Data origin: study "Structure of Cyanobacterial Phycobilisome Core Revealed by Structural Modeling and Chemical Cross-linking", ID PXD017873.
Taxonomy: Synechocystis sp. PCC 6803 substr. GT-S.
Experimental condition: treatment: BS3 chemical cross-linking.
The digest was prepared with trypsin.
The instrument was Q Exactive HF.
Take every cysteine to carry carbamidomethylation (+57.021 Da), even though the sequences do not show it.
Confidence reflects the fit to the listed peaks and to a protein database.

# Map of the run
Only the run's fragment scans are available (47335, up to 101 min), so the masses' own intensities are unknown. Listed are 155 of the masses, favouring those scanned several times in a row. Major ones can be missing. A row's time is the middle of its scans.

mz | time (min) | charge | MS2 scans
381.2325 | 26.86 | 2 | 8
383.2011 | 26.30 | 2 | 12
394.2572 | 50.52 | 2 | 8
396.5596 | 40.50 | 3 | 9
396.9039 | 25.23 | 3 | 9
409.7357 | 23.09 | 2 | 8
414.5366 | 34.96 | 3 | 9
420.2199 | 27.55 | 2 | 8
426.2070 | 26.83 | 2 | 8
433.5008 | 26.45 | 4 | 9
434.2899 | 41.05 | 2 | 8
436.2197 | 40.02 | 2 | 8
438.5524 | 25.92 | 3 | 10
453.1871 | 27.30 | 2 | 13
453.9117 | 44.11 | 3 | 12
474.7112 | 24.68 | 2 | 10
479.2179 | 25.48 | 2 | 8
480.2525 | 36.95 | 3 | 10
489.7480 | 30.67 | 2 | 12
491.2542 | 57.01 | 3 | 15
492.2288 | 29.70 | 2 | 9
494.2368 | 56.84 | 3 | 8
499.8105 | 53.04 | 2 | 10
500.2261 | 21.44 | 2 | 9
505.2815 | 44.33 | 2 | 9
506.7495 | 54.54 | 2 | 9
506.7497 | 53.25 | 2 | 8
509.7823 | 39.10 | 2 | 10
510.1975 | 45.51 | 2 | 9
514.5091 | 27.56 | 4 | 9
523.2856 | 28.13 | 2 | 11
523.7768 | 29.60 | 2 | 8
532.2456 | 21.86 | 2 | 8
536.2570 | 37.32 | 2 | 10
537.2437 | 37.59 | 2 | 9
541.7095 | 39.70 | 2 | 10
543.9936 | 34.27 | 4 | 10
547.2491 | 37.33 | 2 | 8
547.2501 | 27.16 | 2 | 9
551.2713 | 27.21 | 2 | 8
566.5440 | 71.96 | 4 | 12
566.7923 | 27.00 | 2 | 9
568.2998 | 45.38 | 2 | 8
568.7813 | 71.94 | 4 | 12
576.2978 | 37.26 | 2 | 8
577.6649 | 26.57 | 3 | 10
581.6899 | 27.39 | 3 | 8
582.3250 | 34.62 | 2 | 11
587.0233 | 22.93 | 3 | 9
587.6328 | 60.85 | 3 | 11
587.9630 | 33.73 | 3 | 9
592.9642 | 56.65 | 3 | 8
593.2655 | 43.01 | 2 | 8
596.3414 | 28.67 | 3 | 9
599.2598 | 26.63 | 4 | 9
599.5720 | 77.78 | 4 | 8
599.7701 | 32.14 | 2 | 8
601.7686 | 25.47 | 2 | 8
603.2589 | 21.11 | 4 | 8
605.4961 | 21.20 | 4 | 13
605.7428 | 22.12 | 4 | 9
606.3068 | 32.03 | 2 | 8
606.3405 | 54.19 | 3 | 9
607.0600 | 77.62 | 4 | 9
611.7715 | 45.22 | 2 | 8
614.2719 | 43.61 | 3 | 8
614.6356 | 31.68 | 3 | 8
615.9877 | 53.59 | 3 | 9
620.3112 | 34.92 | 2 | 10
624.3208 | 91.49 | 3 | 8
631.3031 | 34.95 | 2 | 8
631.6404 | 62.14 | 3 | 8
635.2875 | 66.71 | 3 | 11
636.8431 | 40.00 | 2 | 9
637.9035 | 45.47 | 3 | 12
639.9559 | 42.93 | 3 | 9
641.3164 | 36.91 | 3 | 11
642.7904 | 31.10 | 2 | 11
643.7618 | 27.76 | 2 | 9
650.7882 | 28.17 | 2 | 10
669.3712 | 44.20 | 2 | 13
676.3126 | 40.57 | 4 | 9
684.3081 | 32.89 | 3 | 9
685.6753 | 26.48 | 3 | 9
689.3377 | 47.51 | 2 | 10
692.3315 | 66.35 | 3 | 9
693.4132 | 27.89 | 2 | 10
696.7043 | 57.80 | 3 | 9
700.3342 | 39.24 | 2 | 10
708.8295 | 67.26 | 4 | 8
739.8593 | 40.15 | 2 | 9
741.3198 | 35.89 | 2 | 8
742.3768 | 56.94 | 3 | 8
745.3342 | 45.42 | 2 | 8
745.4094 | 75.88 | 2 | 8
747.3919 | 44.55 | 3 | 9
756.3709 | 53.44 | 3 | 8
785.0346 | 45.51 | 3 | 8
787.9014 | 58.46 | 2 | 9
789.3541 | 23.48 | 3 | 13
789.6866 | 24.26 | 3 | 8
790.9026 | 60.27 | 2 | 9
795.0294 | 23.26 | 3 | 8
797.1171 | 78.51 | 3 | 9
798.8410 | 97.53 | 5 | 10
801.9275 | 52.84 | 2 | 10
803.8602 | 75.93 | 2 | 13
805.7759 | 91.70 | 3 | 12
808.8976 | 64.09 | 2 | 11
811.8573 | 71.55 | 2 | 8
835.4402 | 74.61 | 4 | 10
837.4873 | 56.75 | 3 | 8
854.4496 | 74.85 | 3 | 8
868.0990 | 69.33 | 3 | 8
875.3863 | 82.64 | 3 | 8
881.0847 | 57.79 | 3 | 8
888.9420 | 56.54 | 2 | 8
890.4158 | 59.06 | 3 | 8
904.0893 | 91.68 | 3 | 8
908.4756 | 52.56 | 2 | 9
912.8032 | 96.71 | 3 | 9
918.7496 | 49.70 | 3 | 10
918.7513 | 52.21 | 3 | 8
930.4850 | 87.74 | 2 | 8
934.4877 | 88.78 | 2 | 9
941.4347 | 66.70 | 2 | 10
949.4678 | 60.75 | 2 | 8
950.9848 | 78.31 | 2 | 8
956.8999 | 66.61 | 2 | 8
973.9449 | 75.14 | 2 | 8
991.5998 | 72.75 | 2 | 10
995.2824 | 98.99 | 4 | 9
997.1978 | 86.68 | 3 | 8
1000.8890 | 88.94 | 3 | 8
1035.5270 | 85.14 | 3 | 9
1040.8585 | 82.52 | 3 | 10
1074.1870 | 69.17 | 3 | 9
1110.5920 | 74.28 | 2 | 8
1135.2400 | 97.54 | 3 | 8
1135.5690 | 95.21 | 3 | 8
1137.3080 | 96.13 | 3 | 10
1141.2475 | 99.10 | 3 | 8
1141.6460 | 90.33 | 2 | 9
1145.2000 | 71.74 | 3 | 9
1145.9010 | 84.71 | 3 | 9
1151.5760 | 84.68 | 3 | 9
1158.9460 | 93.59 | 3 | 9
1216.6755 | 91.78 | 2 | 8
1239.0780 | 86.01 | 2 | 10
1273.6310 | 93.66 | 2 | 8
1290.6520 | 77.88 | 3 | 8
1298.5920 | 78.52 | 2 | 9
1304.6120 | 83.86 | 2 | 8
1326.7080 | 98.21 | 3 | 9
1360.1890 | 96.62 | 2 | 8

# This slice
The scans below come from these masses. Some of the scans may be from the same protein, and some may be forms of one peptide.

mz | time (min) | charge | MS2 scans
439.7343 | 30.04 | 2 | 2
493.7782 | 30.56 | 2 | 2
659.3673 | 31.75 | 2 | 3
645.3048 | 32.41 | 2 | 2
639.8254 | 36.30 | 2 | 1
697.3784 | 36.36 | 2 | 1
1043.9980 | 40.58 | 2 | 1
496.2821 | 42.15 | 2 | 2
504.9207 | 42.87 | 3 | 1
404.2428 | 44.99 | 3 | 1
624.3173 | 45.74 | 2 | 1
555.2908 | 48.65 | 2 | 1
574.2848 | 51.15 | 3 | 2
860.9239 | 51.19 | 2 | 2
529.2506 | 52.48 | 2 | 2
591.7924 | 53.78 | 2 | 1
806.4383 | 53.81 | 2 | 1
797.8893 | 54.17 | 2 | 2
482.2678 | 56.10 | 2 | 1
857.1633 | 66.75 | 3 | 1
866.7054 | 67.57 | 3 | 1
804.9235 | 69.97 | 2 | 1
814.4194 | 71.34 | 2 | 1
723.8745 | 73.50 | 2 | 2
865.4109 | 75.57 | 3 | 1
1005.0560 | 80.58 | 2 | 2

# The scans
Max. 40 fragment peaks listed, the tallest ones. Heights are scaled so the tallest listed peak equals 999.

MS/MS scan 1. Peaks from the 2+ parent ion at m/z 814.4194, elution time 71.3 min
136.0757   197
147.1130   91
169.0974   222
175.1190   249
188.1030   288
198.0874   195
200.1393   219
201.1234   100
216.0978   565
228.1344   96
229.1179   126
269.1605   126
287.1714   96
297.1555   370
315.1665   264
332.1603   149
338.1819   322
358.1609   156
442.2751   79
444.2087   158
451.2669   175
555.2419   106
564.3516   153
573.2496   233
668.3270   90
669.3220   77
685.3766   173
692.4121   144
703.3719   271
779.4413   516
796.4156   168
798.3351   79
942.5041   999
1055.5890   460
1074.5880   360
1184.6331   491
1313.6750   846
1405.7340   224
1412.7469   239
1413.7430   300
Assignments: 136.0757 [Y immonium]; 175.1190 [y1]; 188.1030 [a2]; 198.0874 [b2-H2O]; 201.1234 [int TV]; 216.0978 [b2]; 229.1179 [int VE]; 287.1714 [a3]; 297.1555 [b3-H2O]; 315.1665 [b3]; 338.1819 [y2]; 358.1609 [int VEE]; 444.2087 [b4]; 451.2669 [y3]; 555.2419 [b5-H2O]; 564.3516 [y4]; 573.2496 [b5]; 668.3270 [b6-H2O]; 692.4121 [y5]; 779.4413 [y6]; 942.5041 [y7]; 1055.5890 [y8]; 1184.6331 [y9]; 1313.6750 [y10]; 1412.7469 [y11]; 1413.7430 [y11 isotope]
ID: NTVEEIYSQLIYR (99%)

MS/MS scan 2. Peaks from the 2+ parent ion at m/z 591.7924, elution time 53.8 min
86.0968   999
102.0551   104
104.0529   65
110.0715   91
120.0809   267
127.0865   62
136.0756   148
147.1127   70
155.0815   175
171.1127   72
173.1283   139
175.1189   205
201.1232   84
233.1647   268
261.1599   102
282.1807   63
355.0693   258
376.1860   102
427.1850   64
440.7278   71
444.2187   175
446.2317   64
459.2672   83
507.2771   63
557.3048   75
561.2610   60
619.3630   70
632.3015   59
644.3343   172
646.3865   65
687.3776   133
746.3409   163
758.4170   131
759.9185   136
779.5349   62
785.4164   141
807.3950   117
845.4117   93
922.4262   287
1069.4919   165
Assignments: 86.0968 [L/I immonium]; 120.0809 [F immonium]; 127.0865 [int PG-CO]; 136.0756 [Y immonium]; 155.0815 [int PG]; 173.1283 [int SL-CO]; 175.1189 [y1]; 201.1232 [int SL]; 233.1647 [a2]; 261.1599 [b2]; 376.1860 [b3]; 444.2187 [y4]; 557.3048 [y5]; 644.3343 [y6]; 807.3950 [y7]; 922.4262 [y8]; 1069.4919 [y9]
ID: LFDYSLPGDR (99%)

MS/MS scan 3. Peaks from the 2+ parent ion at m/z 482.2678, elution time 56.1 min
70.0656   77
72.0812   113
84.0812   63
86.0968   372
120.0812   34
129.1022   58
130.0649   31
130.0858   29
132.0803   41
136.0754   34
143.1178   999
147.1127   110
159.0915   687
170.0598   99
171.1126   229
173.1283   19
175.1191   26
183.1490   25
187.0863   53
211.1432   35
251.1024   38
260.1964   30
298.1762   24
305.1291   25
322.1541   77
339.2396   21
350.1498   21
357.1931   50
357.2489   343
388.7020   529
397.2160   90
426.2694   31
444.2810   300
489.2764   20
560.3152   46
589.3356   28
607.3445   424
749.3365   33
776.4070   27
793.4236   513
Assignments: 70.0656 [P immonium]; 84.0812 [K-NH3 immonium]; 86.0968 [L/I immonium]; 129.1022 [y1-H2O]; 130.0858 [y1-NH3]; 136.0754 [Y immonium]; 143.1178 [a2]; 147.1127 [y1]; 159.0915 [W immonium]; 171.1126 [b2]; 183.1490 [int PL-CO]; 211.1432 [int PL]; 251.1024 [int YS]; 260.1964 [y2]; 298.1762 [int SPL]; 322.1541 [int WY-CO]; 339.2396 [y3-H2O]; 350.1498 [int WY]; 357.1931 [b3]; 357.2489 [y3]; 388.7020 [y6-NH3^2]; 397.2160 [y6^2]; 426.2694 [y4-H2O]; 444.2810 [y4]; 589.3356 [y5-H2O]; 607.3445 [y5]; 793.4236 [y6]
ID: GLWYSPLK (99%)

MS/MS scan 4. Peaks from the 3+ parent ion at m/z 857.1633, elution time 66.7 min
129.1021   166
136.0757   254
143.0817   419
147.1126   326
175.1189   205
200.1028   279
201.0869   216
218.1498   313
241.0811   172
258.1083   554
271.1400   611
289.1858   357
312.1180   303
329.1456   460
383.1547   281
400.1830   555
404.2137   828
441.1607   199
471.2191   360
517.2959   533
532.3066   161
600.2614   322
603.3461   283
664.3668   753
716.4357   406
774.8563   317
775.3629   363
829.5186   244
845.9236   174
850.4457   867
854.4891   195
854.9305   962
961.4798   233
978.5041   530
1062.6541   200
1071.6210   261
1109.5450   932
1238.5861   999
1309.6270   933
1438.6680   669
Assignments: none
ID: no confident match

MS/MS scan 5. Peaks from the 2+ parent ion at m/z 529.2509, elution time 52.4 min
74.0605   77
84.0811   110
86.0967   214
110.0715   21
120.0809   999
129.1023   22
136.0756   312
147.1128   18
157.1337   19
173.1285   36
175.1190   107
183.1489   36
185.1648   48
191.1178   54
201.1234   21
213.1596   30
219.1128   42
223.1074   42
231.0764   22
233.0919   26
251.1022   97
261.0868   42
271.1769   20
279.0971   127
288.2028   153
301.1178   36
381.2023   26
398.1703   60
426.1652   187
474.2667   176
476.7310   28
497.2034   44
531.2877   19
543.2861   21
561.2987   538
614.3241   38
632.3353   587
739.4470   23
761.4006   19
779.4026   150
Assignments: 86.0967 [L/I immonium]; 136.0756 [Y immonium]; 175.1190 [y1]; 271.1769 [y2-NH3]; 288.2028 [y2]; 398.1703 [b3]; 474.2667 [y4]; 531.2877 [y5]
ID: YAYEGADIR (99%)

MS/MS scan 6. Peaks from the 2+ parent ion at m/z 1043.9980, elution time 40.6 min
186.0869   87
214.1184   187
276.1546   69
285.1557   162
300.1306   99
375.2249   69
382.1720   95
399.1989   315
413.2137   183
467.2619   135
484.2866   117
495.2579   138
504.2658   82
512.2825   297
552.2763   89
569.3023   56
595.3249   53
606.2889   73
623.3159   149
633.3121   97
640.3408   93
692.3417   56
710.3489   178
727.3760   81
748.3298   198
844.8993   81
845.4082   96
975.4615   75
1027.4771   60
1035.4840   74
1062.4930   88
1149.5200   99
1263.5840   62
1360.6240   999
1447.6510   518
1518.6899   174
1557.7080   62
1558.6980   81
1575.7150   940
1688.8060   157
Assignments: 186.0869 [int NA]; 214.1184 [b2]; 276.1546 [y2]; 285.1557 [b3]; 300.1306 [int NAN]; 375.2249 [y3]; 382.1720 [b4-NH3]; 399.1989 [b4]; 413.2137 [int NANI]; 484.2866 [a5]; 495.2579 [b5-NH3]; 504.2658 [y4]; 512.2825 [b5]; 552.2763 [b6-NH3]; 569.3023 [b6]; 623.3159 [b7-NH3]; 633.3121 [y5]; 640.3408 [b7]; 710.3489 [b8-NH3]; 727.3760 [b8]; 748.3298 [y6]; 844.8993 [y16^2]; 845.4082 [y16^2 isotope]; 975.4615 [y8]; 1035.4840 [precursor-NH3^2]; 1062.4930 [y9]; 1149.5200 [y10]; 1263.5840 [y11]; 1360.6240 [y12]; 1447.6510 [y13]; 1518.6899 [y14]; 1557.7080 [y15-H2O]; 1558.6980 [y15-NH3]; 1575.7150 [y15]; 1688.8060 [y16]
ID: VNANIGASPNSSNIDEEVEK (98%)

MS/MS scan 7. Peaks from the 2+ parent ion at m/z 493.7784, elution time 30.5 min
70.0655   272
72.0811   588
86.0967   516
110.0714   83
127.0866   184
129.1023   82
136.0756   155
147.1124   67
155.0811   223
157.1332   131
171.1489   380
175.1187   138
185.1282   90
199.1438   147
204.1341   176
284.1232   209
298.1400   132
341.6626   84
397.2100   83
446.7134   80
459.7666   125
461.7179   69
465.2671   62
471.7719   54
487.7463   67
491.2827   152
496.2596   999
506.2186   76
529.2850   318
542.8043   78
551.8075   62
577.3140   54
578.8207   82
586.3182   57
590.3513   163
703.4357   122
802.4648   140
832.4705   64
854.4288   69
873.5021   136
Assignments: 70.0655 [P immonium]; 72.0811 [V immonium]; 86.0967 [L/I immonium]; 127.0866 [a2]; 129.1023 [y1-H2O]; 147.1124 [y1]; 155.0811 [b2]; 284.1232 [b3]; 397.2100 [b4]; 465.2671 [y9^2]; 491.2827 [y5]; 590.3513 [y6]; 703.4357 [y7]; 832.4705 [y8]
ID: GPELVVGSTK (99%)

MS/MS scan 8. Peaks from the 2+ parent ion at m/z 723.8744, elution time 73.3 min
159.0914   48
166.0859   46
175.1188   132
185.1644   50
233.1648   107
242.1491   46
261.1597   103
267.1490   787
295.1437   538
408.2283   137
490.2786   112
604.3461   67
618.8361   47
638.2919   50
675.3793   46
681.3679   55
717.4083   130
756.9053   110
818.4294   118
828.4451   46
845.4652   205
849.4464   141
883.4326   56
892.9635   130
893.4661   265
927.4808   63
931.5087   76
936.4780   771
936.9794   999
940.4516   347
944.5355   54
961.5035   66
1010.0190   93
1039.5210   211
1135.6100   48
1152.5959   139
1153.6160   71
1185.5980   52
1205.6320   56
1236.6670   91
Assignments: 175.1188 [y1]; 267.1490 [a2]; 295.1437 [b2]; 408.2283 [b3]; 681.3679 [y5]; 883.4326 [y7]; 940.4516 [y8]; 1039.5210 [y9]; 1152.5959 [y10]
ID: FFLVGSDYVFPR (99%)

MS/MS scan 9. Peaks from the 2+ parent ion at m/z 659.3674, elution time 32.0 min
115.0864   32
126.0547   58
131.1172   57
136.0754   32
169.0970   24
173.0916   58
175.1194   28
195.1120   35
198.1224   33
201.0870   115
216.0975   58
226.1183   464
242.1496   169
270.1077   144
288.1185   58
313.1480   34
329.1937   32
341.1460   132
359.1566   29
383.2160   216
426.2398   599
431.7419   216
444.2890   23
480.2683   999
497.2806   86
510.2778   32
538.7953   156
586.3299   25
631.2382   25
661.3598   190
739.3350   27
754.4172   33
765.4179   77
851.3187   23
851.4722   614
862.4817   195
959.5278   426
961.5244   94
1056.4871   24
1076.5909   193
Assignments: 175.1194 [y1]; 216.0975 [int GTG]; 226.1183 [int APG]; 242.1496 [b2]; 313.1480 [int PGTG]; 426.2398 [y9^2]; 538.7953 [y11^2]; 586.3299 [y6]; 661.3598 [b6]; 754.4172 [y8]; 851.4722 [y9]; 961.5244 [y10-H2O]; 1076.5909 [y11]
ID: LQPQPPAPGTGVR (99%)

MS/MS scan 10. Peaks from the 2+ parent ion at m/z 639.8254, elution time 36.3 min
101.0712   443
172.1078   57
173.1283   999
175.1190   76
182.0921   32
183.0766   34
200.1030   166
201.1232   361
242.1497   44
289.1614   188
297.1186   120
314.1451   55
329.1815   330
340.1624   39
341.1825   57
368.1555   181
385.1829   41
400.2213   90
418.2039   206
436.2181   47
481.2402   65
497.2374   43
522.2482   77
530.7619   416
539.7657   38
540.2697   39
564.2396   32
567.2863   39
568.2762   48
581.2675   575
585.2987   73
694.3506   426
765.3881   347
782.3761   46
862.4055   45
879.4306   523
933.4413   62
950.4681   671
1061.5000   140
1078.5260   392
Assignments: 101.0712 [Q immonium]; 172.1078 [int QA-CO]; 173.1283 [a2]; 175.1190 [y1]; 200.1030 [int QA]; 201.1232 [b2]; 242.1497 [int IQ]; 289.1614 [y2]; 314.1451 [int QAN]; 329.1815 [b3]; 385.1829 [int QANA]; 400.2213 [b4]; 418.2039 [y3]; 497.2374 [b5-NH3]; 530.7619 [y9-H2O^2]; 539.7657 [y9^2]; 540.2697 [y9^2 isotope]; 564.2396 [y4-NH3]; 567.2863 [b6-H2O]; 568.2762 [b6-NH3]; 581.2675 [y4]; 585.2987 [b6]; 694.3506 [y5]; 765.3881 [y6]; 862.4055 [y7-NH3]; 879.4306 [y7]; 933.4413 [y8-NH3]; 950.4681 [y8]; 1061.5000 [y9-NH3]; 1078.5260 [y9]
ID: SIQANALYENR (99%)

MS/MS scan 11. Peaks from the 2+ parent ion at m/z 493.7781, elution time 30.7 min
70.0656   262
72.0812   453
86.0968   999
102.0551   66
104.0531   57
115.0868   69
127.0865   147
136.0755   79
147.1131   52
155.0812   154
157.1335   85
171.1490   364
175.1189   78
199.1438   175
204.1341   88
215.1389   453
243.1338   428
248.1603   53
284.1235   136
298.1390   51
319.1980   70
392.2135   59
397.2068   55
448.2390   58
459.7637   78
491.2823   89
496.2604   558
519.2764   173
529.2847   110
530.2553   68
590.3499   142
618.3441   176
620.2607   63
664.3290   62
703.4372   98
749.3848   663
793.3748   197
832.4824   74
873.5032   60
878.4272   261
The same precursor as scan 7 and at about the same time. Recurring here: that scan's b2, b3, b4, y1, y5, y6, y7 and y8.
Assignments: 70.0656 [P immonium]; 72.0812 [V immonium]; 86.0968 [L/I immonium]; 102.0551 [E immonium]; 127.0865 [a2]; 147.1131 [y1]; 155.0812 [b2]; 248.1603 [y2]; 284.1235 [b3]; 392.2135 [y4]; 397.2068 [b4]; 491.2823 [y5]; 590.3499 [y6]; 703.4372 [y7]; 832.4824 [y8]
ID: GPELVVGSTK (99%)

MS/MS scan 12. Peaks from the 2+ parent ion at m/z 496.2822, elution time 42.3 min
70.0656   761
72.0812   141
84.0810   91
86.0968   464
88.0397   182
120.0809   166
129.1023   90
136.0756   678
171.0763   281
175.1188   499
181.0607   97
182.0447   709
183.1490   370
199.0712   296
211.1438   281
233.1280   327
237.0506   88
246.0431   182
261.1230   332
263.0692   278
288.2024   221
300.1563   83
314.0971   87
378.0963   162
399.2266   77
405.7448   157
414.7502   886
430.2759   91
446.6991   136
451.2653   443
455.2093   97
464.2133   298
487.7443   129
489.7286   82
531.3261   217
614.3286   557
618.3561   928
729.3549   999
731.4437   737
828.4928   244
Assignments: 70.0656 [P immonium]; 86.0968 [L/I immonium]; 136.0756 [Y immonium]; 175.1188 [y1]; 183.1490 [int PL-CO]; 211.1438 [int PL]; 233.1280 [a2]; 261.1230 [b2]; 399.2266 [int PLST]; 405.7448 [y8-H2O^2]; 414.7502 [y8^2]; 430.2759 [y4]; 531.3261 [y5]; 618.3561 [y6]; 731.4437 [y7]; 828.4928 [y8]
ID: YPLSTALAR (99%)

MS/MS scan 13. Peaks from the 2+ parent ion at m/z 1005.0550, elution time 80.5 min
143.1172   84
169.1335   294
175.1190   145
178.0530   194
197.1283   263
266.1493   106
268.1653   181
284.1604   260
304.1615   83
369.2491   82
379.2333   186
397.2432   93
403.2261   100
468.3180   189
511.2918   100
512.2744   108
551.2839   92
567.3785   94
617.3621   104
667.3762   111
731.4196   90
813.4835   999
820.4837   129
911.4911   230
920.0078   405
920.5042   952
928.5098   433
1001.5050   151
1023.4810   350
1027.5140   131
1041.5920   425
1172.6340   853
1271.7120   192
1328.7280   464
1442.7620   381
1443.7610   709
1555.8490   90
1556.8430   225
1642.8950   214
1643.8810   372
Assignments: 143.1172 [a2]; 169.1335 [int PV-CO]; 175.1190 [y1]; 197.1283 [int PV]; 266.1493 [int PVS-H2O]; 268.1653 [b3]; 284.1604 [int PVS]; 304.1615 [y2]; 397.2432 [int IPVS]; 403.2261 [y3]; 617.3621 [y5]; 813.4835 [y7]; 911.4911 [y8-NH3]; 920.0078 [y17^2]; 928.5098 [y8]; 1041.5920 [y9]; 1172.6340 [y10]; 1271.7120 [y11]; 1328.7280 [y12]; 1442.7620 [y13]; 1555.8490 [y14]; 1642.8950 [y15]
ID: GIPVSLNGVMLDPVTLVER (99%)

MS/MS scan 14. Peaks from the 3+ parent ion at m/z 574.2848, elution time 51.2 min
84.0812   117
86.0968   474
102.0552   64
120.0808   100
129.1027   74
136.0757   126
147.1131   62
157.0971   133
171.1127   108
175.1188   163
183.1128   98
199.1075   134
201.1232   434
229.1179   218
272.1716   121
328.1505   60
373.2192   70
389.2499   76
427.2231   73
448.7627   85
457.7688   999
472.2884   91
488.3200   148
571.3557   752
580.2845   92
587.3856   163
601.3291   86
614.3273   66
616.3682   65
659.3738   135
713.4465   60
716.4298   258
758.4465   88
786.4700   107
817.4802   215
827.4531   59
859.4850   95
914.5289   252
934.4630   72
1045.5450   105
Assignments: 84.0812 [K-NH3 immonium]; 86.0968 [L/I immonium]; 102.0552 [E immonium]; 129.1027 [y1-H2O]; 136.0757 [Y immonium]; 147.1131 [y1]; 201.1232 [a2]; 229.1179 [b2]; 934.4630 [y8]
ID: DLESLTQTADVTHYK (60%); anything else (40%)

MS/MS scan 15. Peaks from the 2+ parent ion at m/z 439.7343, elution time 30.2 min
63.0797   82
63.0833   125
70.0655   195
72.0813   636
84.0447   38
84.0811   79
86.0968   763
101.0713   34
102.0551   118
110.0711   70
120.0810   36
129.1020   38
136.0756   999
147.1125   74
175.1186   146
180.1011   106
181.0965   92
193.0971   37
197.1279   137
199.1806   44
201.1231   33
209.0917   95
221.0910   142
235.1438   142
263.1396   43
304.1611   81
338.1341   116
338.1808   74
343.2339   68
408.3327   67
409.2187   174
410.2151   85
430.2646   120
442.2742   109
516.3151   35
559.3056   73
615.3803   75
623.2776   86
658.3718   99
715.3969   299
Assignments: 70.0655 [P immonium]; 72.0813 [V immonium]; 84.0447 [E-H2O immonium]; 84.0811 [K-NH3 immonium]; 102.0551 [E immonium]; 129.1020 [y1-H2O]; 136.0756 [Y immonium]; 147.1125 [y1]; 193.0971 [a2]; 197.1279 [int PV]; 221.0910 [b2]; 343.2339 [y3]; 430.2646 [y4]; 559.3056 [y5]; 658.3718 [y6]; 715.3969 [y7]
ID: YGVESPVK (99%)

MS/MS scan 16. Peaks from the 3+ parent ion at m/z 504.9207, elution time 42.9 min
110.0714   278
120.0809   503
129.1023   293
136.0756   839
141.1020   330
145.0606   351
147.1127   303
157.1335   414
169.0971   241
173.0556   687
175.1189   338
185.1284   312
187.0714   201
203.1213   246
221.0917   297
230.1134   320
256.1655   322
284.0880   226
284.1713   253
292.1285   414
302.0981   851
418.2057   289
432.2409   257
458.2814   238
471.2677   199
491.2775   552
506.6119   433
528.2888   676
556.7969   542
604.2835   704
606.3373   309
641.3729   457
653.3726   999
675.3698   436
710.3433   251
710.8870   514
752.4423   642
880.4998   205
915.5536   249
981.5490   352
Assignments: 110.0714 [H immonium]; 129.1023 [y1-H2O]; 145.0606 [a2]; 147.1127 [y1]; 157.1335 [int LA-CO]; 173.0556 [b2]; 185.1284 [int LA]; 187.0714 [int GE]; 230.1134 [int TQ]; 284.0880 [b3-H2O]; 284.1713 [y2]; 302.0981 [b3]; 432.2409 [y8-NH3^2]; 491.2775 [y9^2]; 556.7969 [y10^2]; 606.3373 [y11^2]; 653.3726 [y6]; 752.4423 [y7]; 880.4998 [y8]; 981.5490 [y9]
ID: DGEVMTQVGQLAHK (99%)

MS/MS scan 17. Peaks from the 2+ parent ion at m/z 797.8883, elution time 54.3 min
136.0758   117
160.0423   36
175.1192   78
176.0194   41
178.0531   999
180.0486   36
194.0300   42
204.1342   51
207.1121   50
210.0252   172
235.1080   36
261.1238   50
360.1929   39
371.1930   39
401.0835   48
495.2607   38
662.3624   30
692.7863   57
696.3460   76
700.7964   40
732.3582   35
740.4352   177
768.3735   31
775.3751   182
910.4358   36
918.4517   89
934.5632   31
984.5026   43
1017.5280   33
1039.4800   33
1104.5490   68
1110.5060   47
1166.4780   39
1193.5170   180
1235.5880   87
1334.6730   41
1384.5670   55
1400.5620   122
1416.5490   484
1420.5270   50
Assignments: 136.0758 [Y immonium]; 175.1192 [y1]; 261.1238 [b2]; 360.1929 [b3]; 732.3582 [y6]; 918.4517 [y8]; 1017.5280 [y9]; 1104.5490 [y10]; 1235.5880 [y11]; 1334.6730 [y12]
ID: YPVMSVSVAEEEVR (90%)

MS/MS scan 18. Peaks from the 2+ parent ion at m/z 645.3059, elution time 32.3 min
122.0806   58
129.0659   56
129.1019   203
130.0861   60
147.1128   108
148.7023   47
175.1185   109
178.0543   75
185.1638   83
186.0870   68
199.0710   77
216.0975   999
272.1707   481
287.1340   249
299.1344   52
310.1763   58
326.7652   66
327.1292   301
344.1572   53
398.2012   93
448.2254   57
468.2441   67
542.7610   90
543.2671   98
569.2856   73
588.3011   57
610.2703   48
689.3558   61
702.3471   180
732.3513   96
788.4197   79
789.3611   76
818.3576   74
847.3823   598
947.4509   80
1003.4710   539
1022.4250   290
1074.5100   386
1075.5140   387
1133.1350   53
Assignments: 129.0659 [int AG]; 129.1019 [y1-H2O]; 130.0861 [y1-NH3]; 147.1128 [y1]; 186.0870 [int NA]; 199.0710 [b2-NH3]; 216.0975 [b2]; 287.1340 [b3]; 310.1763 [y2]; 327.1292 [b4-NH3]; 344.1572 [b4]; 468.2441 [y4]; 569.2856 [y5]; 732.3513 [y6]; 847.3823 [y7]; 1003.4710 [y9]; 1074.5100 [y10]; 1075.5140 [y10 isotope]
ID: TNAGVDYTSAYK (99%)

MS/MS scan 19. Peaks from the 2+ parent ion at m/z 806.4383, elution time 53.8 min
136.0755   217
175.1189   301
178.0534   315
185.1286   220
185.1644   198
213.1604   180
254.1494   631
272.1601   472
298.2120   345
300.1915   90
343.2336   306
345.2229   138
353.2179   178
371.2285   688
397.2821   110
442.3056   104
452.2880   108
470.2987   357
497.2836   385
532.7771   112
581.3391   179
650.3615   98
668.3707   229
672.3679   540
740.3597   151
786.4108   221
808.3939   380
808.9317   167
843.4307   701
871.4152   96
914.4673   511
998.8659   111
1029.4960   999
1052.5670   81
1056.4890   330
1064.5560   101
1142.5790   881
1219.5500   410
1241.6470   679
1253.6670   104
Assignments: none
ID: no reliable match

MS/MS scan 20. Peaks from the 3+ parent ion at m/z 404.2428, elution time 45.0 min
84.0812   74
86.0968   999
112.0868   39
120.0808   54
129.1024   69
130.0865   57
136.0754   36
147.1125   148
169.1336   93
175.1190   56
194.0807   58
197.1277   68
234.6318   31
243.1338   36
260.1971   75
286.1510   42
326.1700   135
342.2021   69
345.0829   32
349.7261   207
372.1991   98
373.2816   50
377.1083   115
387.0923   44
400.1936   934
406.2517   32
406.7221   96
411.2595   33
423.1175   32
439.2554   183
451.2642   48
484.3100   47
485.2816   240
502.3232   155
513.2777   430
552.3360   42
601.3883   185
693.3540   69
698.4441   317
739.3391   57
Assignments: 84.0812 [K-NH3 immonium]; 86.0968 [L/I immonium]; 112.0868 [R-NH3 immonium]; 129.1024 [y1-H2O]; 130.0865 [y1-NH3]; 147.1125 [y1]; 169.1336 [int PV-CO]; 197.1277 [int PV]; 243.1338 [int EL]; 260.1971 [y2]; 286.1510 [b2]; 326.1700 [int PVE]; 342.2021 [int VEL]; 349.7261 [y6^2]; 372.1991 [a3]; 373.2816 [y3]; 400.1936 [b3]; 439.2554 [int LPVE]; 484.3100 [y4-H2O]; 485.2816 [a4]; 502.3232 [y4]; 513.2777 [b4]; 552.3360 [int PVELI]; 601.3883 [y5]; 698.4441 [y6]
ID: RENLPVELIK (99%)

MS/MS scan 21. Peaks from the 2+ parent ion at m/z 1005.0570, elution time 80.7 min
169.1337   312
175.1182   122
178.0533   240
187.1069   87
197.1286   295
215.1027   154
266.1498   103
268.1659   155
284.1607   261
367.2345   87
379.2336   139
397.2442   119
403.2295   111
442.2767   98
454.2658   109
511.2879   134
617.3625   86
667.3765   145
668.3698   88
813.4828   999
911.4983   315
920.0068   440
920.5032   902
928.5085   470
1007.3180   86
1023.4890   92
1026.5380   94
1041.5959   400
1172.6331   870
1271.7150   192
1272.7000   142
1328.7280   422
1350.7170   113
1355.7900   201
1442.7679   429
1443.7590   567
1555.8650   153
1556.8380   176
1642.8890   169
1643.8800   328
The same precursor as scan 13 and at about the same time. The peaks in common include that scan's y9, y10, y11, y12, y13, y14, y15 and y17^2.
Assignments: 169.1337 [int PV-CO]; 175.1182 [y1]; 187.1069 [int VS]; 197.1286 [int PV]; 266.1498 [int PVS-H2O]; 268.1659 [b3]; 284.1607 [int PVS]; 367.2345 [b4]; 397.2442 [int IPVS]; 403.2295 [y3]; 454.2658 [b5]; 511.2879 [int PVSLN]; 617.3625 [y5]; 813.4828 [y7]; 920.0068 [y17^2]; 920.5032 [y17^2 isotope]; 928.5085 [y8]; 1041.5959 [y9]; 1172.6331 [y10]; 1271.7150 [y11]; 1328.7280 [y12]; 1442.7679 [y13]; 1443.7590 [y13 isotope]; 1555.8650 [y14]; 1642.8890 [y15]; 1643.8800 [y15 isotope]
ID: GIPVSLNGVMLDPVTLVER (99%)

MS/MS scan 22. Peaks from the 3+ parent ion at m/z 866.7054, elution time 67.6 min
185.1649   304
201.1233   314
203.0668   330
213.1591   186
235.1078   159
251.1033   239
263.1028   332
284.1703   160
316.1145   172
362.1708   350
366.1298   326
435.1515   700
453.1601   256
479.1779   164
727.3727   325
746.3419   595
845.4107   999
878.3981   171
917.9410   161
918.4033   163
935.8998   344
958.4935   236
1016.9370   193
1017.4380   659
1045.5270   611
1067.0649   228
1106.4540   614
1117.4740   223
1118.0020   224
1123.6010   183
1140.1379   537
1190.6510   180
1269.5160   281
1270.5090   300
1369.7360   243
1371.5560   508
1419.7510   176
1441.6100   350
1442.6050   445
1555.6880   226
Assignments: 203.0668 [b2]; 284.1703 [y2]; 316.1145 [int DAE]; 366.1298 [b3]; 435.1515 [b4-H2O]; 453.1601 [b4]; 479.1779 [int YDAE]; 918.4033 [y7]; 1016.9370 [y17^2]; 1106.4540 [y9]; 1269.5160 [y10]; 1270.5090 [y10 isotope]; 1441.6100 [y12]; 1442.6050 [y12 isotope]
ID: SDYSIYDAELATYGMEDQFDHK (90%)

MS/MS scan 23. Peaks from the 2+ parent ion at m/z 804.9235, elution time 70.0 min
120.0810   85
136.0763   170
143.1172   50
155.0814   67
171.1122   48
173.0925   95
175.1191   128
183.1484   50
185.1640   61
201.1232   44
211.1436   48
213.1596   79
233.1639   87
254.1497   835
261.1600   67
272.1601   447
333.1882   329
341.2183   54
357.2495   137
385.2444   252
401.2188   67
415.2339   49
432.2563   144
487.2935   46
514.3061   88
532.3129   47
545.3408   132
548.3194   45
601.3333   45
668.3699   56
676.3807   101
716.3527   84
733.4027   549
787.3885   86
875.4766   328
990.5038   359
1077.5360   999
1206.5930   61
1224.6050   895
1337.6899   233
Assignments: 120.0810 [F immonium]; 155.0814 [b2-H2O]; 173.0925 [b2]; 175.1191 [y1]; 185.1640 [int VL-CO]; 201.1232 [int TV]; 213.1596 [int VL]; 233.1639 [int LF-CO]; 254.1497 [b3-H2O]; 261.1600 [int LF]; 272.1601 [b3]; 333.1882 [y3]; 357.2495 [a4]; 385.2444 [b4]; 401.2188 [int GMLV]; 415.2339 [y4-NH3]; 432.2563 [y4]; 514.3061 [b5-H2O]; 532.3129 [b5]; 545.3408 [y5]; 601.3333 [b6-H2O]; 676.3807 [y6]; 733.4027 [y7]; 875.4766 [y9]; 990.5038 [y10]; 1077.5360 [y11]; 1206.5930 [y12-H2O]; 1224.6050 [y12]; 1337.6899 [y13]
ID: ATVLFSDAAGMLVGTR (99%)

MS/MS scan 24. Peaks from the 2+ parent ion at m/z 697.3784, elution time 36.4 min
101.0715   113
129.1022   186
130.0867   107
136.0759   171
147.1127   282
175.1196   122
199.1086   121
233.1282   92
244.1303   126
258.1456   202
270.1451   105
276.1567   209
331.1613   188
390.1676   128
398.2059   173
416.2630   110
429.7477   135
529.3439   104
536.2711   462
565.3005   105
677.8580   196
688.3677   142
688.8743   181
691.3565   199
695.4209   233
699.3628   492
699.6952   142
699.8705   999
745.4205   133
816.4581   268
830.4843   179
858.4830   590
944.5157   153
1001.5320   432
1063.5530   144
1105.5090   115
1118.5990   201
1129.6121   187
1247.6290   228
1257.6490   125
Assignments: 101.0715 [Q immonium]; 129.1022 [y1-H2O]; 130.0867 [y1-NH3]; 136.0759 [Y immonium]; 147.1127 [y1]; 258.1456 [y2-H2O]; 276.1567 [y2]; 390.1676 [int PYE]; 429.7477 [b7^2]; 536.2711 [y4]; 688.3677 [precursor-H2O^2]; 688.8743 [precursor-H2O^2 isotope]; 695.4209 [b6]; 830.4843 [a7]; 858.4830 [b7]; 1118.5990 [b9]
ID: RPITVQYPYEK (90%)

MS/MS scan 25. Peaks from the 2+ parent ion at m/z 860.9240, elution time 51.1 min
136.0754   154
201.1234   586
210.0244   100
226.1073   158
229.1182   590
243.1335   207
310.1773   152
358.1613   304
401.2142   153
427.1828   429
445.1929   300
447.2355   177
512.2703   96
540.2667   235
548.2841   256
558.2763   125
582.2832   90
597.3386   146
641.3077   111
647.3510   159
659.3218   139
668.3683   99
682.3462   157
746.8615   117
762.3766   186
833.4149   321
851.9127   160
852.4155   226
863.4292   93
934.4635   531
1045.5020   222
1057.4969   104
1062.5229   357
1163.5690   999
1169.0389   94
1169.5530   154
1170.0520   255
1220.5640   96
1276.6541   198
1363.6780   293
Assignments: 136.0754 [Y immonium]; 201.1234 [a2]; 229.1182 [b2]; 243.1335 [int LE]; 310.1773 [y2]; 358.1613 [b3]; 427.1828 [b4-H2O]; 445.1929 [b4]; 447.2355 [y3]; 540.2667 [b5-H2O]; 548.2841 [y4]; 558.2763 [b5]; 582.2832 [y10^2]; 641.3077 [b6-H2O]; 647.3510 [y5]; 659.3218 [b6]; 682.3462 [y12^2]; 746.8615 [y13^2]; 762.3766 [y6]; 833.4149 [y7]; 851.9127 [precursor-H2O^2]; 852.4155 [precursor-NH3^2]; 934.4635 [y8]; 1045.5020 [y9-NH3]; 1062.5229 [y9]; 1163.5690 [y10]; 1276.6541 [y11]; 1363.6780 [y12]
ID: DLESLTQTADVTHYK (99%)

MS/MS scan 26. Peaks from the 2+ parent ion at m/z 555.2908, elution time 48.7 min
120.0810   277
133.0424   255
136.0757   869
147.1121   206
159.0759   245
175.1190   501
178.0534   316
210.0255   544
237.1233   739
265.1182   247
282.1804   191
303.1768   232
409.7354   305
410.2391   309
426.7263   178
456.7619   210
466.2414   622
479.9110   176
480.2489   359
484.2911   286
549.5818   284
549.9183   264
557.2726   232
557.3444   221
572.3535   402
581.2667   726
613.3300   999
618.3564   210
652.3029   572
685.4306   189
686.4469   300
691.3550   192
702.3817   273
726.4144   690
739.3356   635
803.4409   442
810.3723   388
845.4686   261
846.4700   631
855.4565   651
Assignments: 133.0424 [C(cam) immonium]; 136.0757 [Y immonium]; 175.1190 [y1]; 237.1233 [a2]; 265.1182 [b2]; 572.3535 [y5]; 685.4306 [y6]; 845.4686 [y7]
ID: TYCLGLINR (99%)

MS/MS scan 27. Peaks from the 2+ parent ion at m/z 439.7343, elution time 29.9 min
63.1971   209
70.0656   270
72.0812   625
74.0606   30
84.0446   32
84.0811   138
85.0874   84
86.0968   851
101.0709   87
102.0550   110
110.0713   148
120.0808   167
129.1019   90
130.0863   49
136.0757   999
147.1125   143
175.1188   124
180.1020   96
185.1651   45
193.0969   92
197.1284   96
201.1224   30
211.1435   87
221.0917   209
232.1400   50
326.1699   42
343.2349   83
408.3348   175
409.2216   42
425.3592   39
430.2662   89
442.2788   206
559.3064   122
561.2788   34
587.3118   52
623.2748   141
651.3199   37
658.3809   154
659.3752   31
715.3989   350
Same precursor as scan 15 and at about the same time. The peaks in common include that scan's b2, y1, y3, y4, y5, y6 and y7.
Assignments: 70.0656 [P immonium]; 72.0812 [V immonium]; 84.0446 [E-H2O immonium]; 84.0811 [K-NH3 immonium]; 102.0550 [E immonium]; 129.1019 [y1-H2O]; 130.0863 [y1-NH3]; 136.0757 [Y immonium]; 147.1125 [y1]; 193.0969 [a2]; 197.1284 [int PV]; 221.0917 [b2]; 343.2349 [y3]; 430.2662 [y4]; 559.3064 [y5]; 658.3809 [y6]; 715.3989 [y7]
ID: YGVESPVK (99%)

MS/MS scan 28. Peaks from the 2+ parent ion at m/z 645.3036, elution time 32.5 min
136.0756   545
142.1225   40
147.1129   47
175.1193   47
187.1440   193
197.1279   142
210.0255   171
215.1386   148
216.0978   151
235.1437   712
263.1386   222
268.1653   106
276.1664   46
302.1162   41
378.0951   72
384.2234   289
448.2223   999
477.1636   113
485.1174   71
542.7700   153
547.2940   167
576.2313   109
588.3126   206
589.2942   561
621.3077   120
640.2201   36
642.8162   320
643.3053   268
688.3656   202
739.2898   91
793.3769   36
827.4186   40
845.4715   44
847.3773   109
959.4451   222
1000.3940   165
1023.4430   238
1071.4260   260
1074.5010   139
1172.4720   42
The same precursor as scan 18 and at about the same time. Shared peaks include that scan's b2, y1, y7 and y10.
Assignments: 136.0756 [Y immonium]; 147.1129 [y1]; 216.0978 [b2]; 847.3773 [y7]; 1074.5010 [y10]
ID: TNAGVDYTSAYK (90%)

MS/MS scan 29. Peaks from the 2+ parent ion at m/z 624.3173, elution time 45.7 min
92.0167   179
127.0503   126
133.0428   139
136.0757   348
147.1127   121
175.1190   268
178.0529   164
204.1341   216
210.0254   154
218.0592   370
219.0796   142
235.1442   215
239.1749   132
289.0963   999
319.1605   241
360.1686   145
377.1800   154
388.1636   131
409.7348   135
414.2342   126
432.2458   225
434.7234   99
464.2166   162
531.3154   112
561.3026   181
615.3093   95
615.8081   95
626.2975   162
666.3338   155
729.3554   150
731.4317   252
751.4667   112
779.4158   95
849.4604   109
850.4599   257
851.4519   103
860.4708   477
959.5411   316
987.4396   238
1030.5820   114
Assignments: 133.0428 [a1]; 147.1127 [y1]; 204.1341 [y2]; 218.0592 [b2]; 289.0963 [b3]; 319.1605 [y3]; 360.1686 [a4]; 388.1636 [b4]; 414.2342 [y4-H2O]; 432.2458 [y4]; 531.3154 [y5]; 615.3093 [precursor-H2O^2]; 615.8081 [precursor-NH3^2]; 731.4317 [y7]; 860.4708 [y8]; 959.5411 [y9]; 1030.5820 [y10]
ID: CGAVESLVIDGK (99%)

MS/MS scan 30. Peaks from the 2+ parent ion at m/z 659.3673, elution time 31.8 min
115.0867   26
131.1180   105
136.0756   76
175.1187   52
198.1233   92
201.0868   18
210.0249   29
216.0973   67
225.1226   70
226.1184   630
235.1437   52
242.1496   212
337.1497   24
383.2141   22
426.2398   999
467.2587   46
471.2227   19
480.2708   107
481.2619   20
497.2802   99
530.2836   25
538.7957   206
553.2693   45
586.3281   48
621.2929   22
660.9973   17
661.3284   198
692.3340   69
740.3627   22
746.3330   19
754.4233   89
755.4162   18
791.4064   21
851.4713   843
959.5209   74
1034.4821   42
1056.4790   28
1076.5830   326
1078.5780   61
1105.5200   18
Same precursor as scan 9 and at about the same time. The peaks in common include that scan's b2, y1, y6, y8, y9, y9^2, y11 and y11^2.
Assignments: 175.1187 [y1]; 198.1233 [int QP-CO]; 216.0973 [int GTG]; 225.1226 [b2-NH3]; 226.1184 [int QP]; 242.1496 [b2]; 426.2398 [y9^2]; 467.2587 [b4]; 481.2619 [y10-H2O^2]; 530.2836 [y11-NH3^2]; 538.7957 [y11^2]; 586.3281 [y6]; 754.4233 [y8]; 851.4713 [y9]; 1076.5830 [y11]
ID: LQPQPPAPGTGVR (90%)

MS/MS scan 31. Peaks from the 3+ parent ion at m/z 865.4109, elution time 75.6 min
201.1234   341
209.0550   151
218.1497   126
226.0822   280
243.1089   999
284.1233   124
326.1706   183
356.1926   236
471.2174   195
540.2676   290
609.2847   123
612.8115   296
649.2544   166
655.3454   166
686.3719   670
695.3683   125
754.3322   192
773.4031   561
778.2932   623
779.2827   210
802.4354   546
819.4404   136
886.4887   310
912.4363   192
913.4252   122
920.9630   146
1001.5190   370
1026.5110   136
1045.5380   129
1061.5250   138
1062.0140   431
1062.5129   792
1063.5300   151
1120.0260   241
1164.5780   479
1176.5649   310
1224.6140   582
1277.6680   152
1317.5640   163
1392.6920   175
Assignments: 201.1234 [b2]; 612.8115 [y10^2]; 655.3454 [y5]; 912.4363 [b9]; 1026.5110 [y8]; 1224.6140 [y10]
ID: SIEAGPLEDPMTEPTEEIYLMTK (60%); anything else (40%)

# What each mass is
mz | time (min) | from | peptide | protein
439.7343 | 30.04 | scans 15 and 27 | YGVESPVK | argG
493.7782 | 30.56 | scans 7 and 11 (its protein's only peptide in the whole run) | GPELVVGSTK | Sll0319 protein (P74789) (rests on one peptide)
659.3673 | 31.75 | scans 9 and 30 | LQPQPPAPGTGVR | Sll1640 protein (P73046)
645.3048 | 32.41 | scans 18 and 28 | TNAGVDYTSAYK | Sll0069 protein (Q55137)
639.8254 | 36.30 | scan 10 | SIQANALYENR | argG
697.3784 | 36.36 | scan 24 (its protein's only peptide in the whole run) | RPITVQYPYEK | ndhI (rests on one peptide)
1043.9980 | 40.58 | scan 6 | VNANIGASPNSSNIDEEVEK | thiC
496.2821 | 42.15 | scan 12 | YPLSTALAR | argG
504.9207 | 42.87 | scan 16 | DGEVMTQVGQLAHK | Sll1640 protein (P73046)
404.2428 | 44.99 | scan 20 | RENLPVELIK | thiC
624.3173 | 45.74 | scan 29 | CGAVESLVIDGK | argG
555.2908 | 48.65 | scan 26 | TYCLGLINR | Sll0069 protein (Q55137)
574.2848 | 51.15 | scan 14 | DLESLTQTADVTHYK (uncertain) | argG, if the peptide is right
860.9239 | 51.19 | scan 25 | DLESLTQTADVTHYK | argG
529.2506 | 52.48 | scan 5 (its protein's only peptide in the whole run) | YAYEGADIR | Slr5078 protein (Q6ZEQ2) (rests on one peptide)
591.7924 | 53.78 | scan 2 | LFDYSLPGDR | Sll0069 protein (Q55137)
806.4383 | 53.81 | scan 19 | unassigned | -
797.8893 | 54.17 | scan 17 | YPVMSVSVAEEEVR | amiC
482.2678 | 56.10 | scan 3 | GLWYSPLK | argG
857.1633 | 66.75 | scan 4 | unassigned | -
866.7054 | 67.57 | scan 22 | SDYSIYDAELATYGMEDQFDHK | argG
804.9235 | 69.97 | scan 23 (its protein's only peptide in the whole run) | ATVLFSDAAGMLVGTR | ycf22 (rests on one peptide)
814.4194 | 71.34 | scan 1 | NTVEEIYSQLIYR | argG
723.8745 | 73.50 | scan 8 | FFLVGSDYVFPR | amiC
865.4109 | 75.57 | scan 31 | SIEAGPLEDPMTEPTEEIYLMTK (uncertain) | argG, if the peptide is right
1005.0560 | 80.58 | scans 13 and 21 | GIPVSLNGVMLDPVTLVER | argG

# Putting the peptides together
- Scans 1, 3, 10, 12, 13, 15, 21, 22, 25, 27 and 29: 9 peptides of Argininosuccinate synthase (argG, P77973). These scans cover residues 56-67, 78-97, 164-171, 227-245, 288-323 and 357-378 of its 400 residues. Scans 14 and 31 may belong here too.
- Scans 2, 18, 26 and 28: 3 peptides of Sll0069 protein (sll0069, Q55137). These scans cover residues 2-10, 21-32 and 34-43 of its 256 residues.
- Scans 6 and 20: 2 peptides of Phosphomethylpyrimidine synthase (thiC, Q55894). These scans cover residues 36-45 and 77-96 of its 459 residues.
- Scans 8 and 17: 2 peptides of Negative aliphatic amidase regulator (amiC, P74390). These scans cover residues 191-202 and 275-288 of its 446 residues.
- Scans 9, 16 and 30: 2 peptides of Sll1640 protein (sll1640, P73046). These scans cover residues 7-19 and 83-96 of its 321 residues.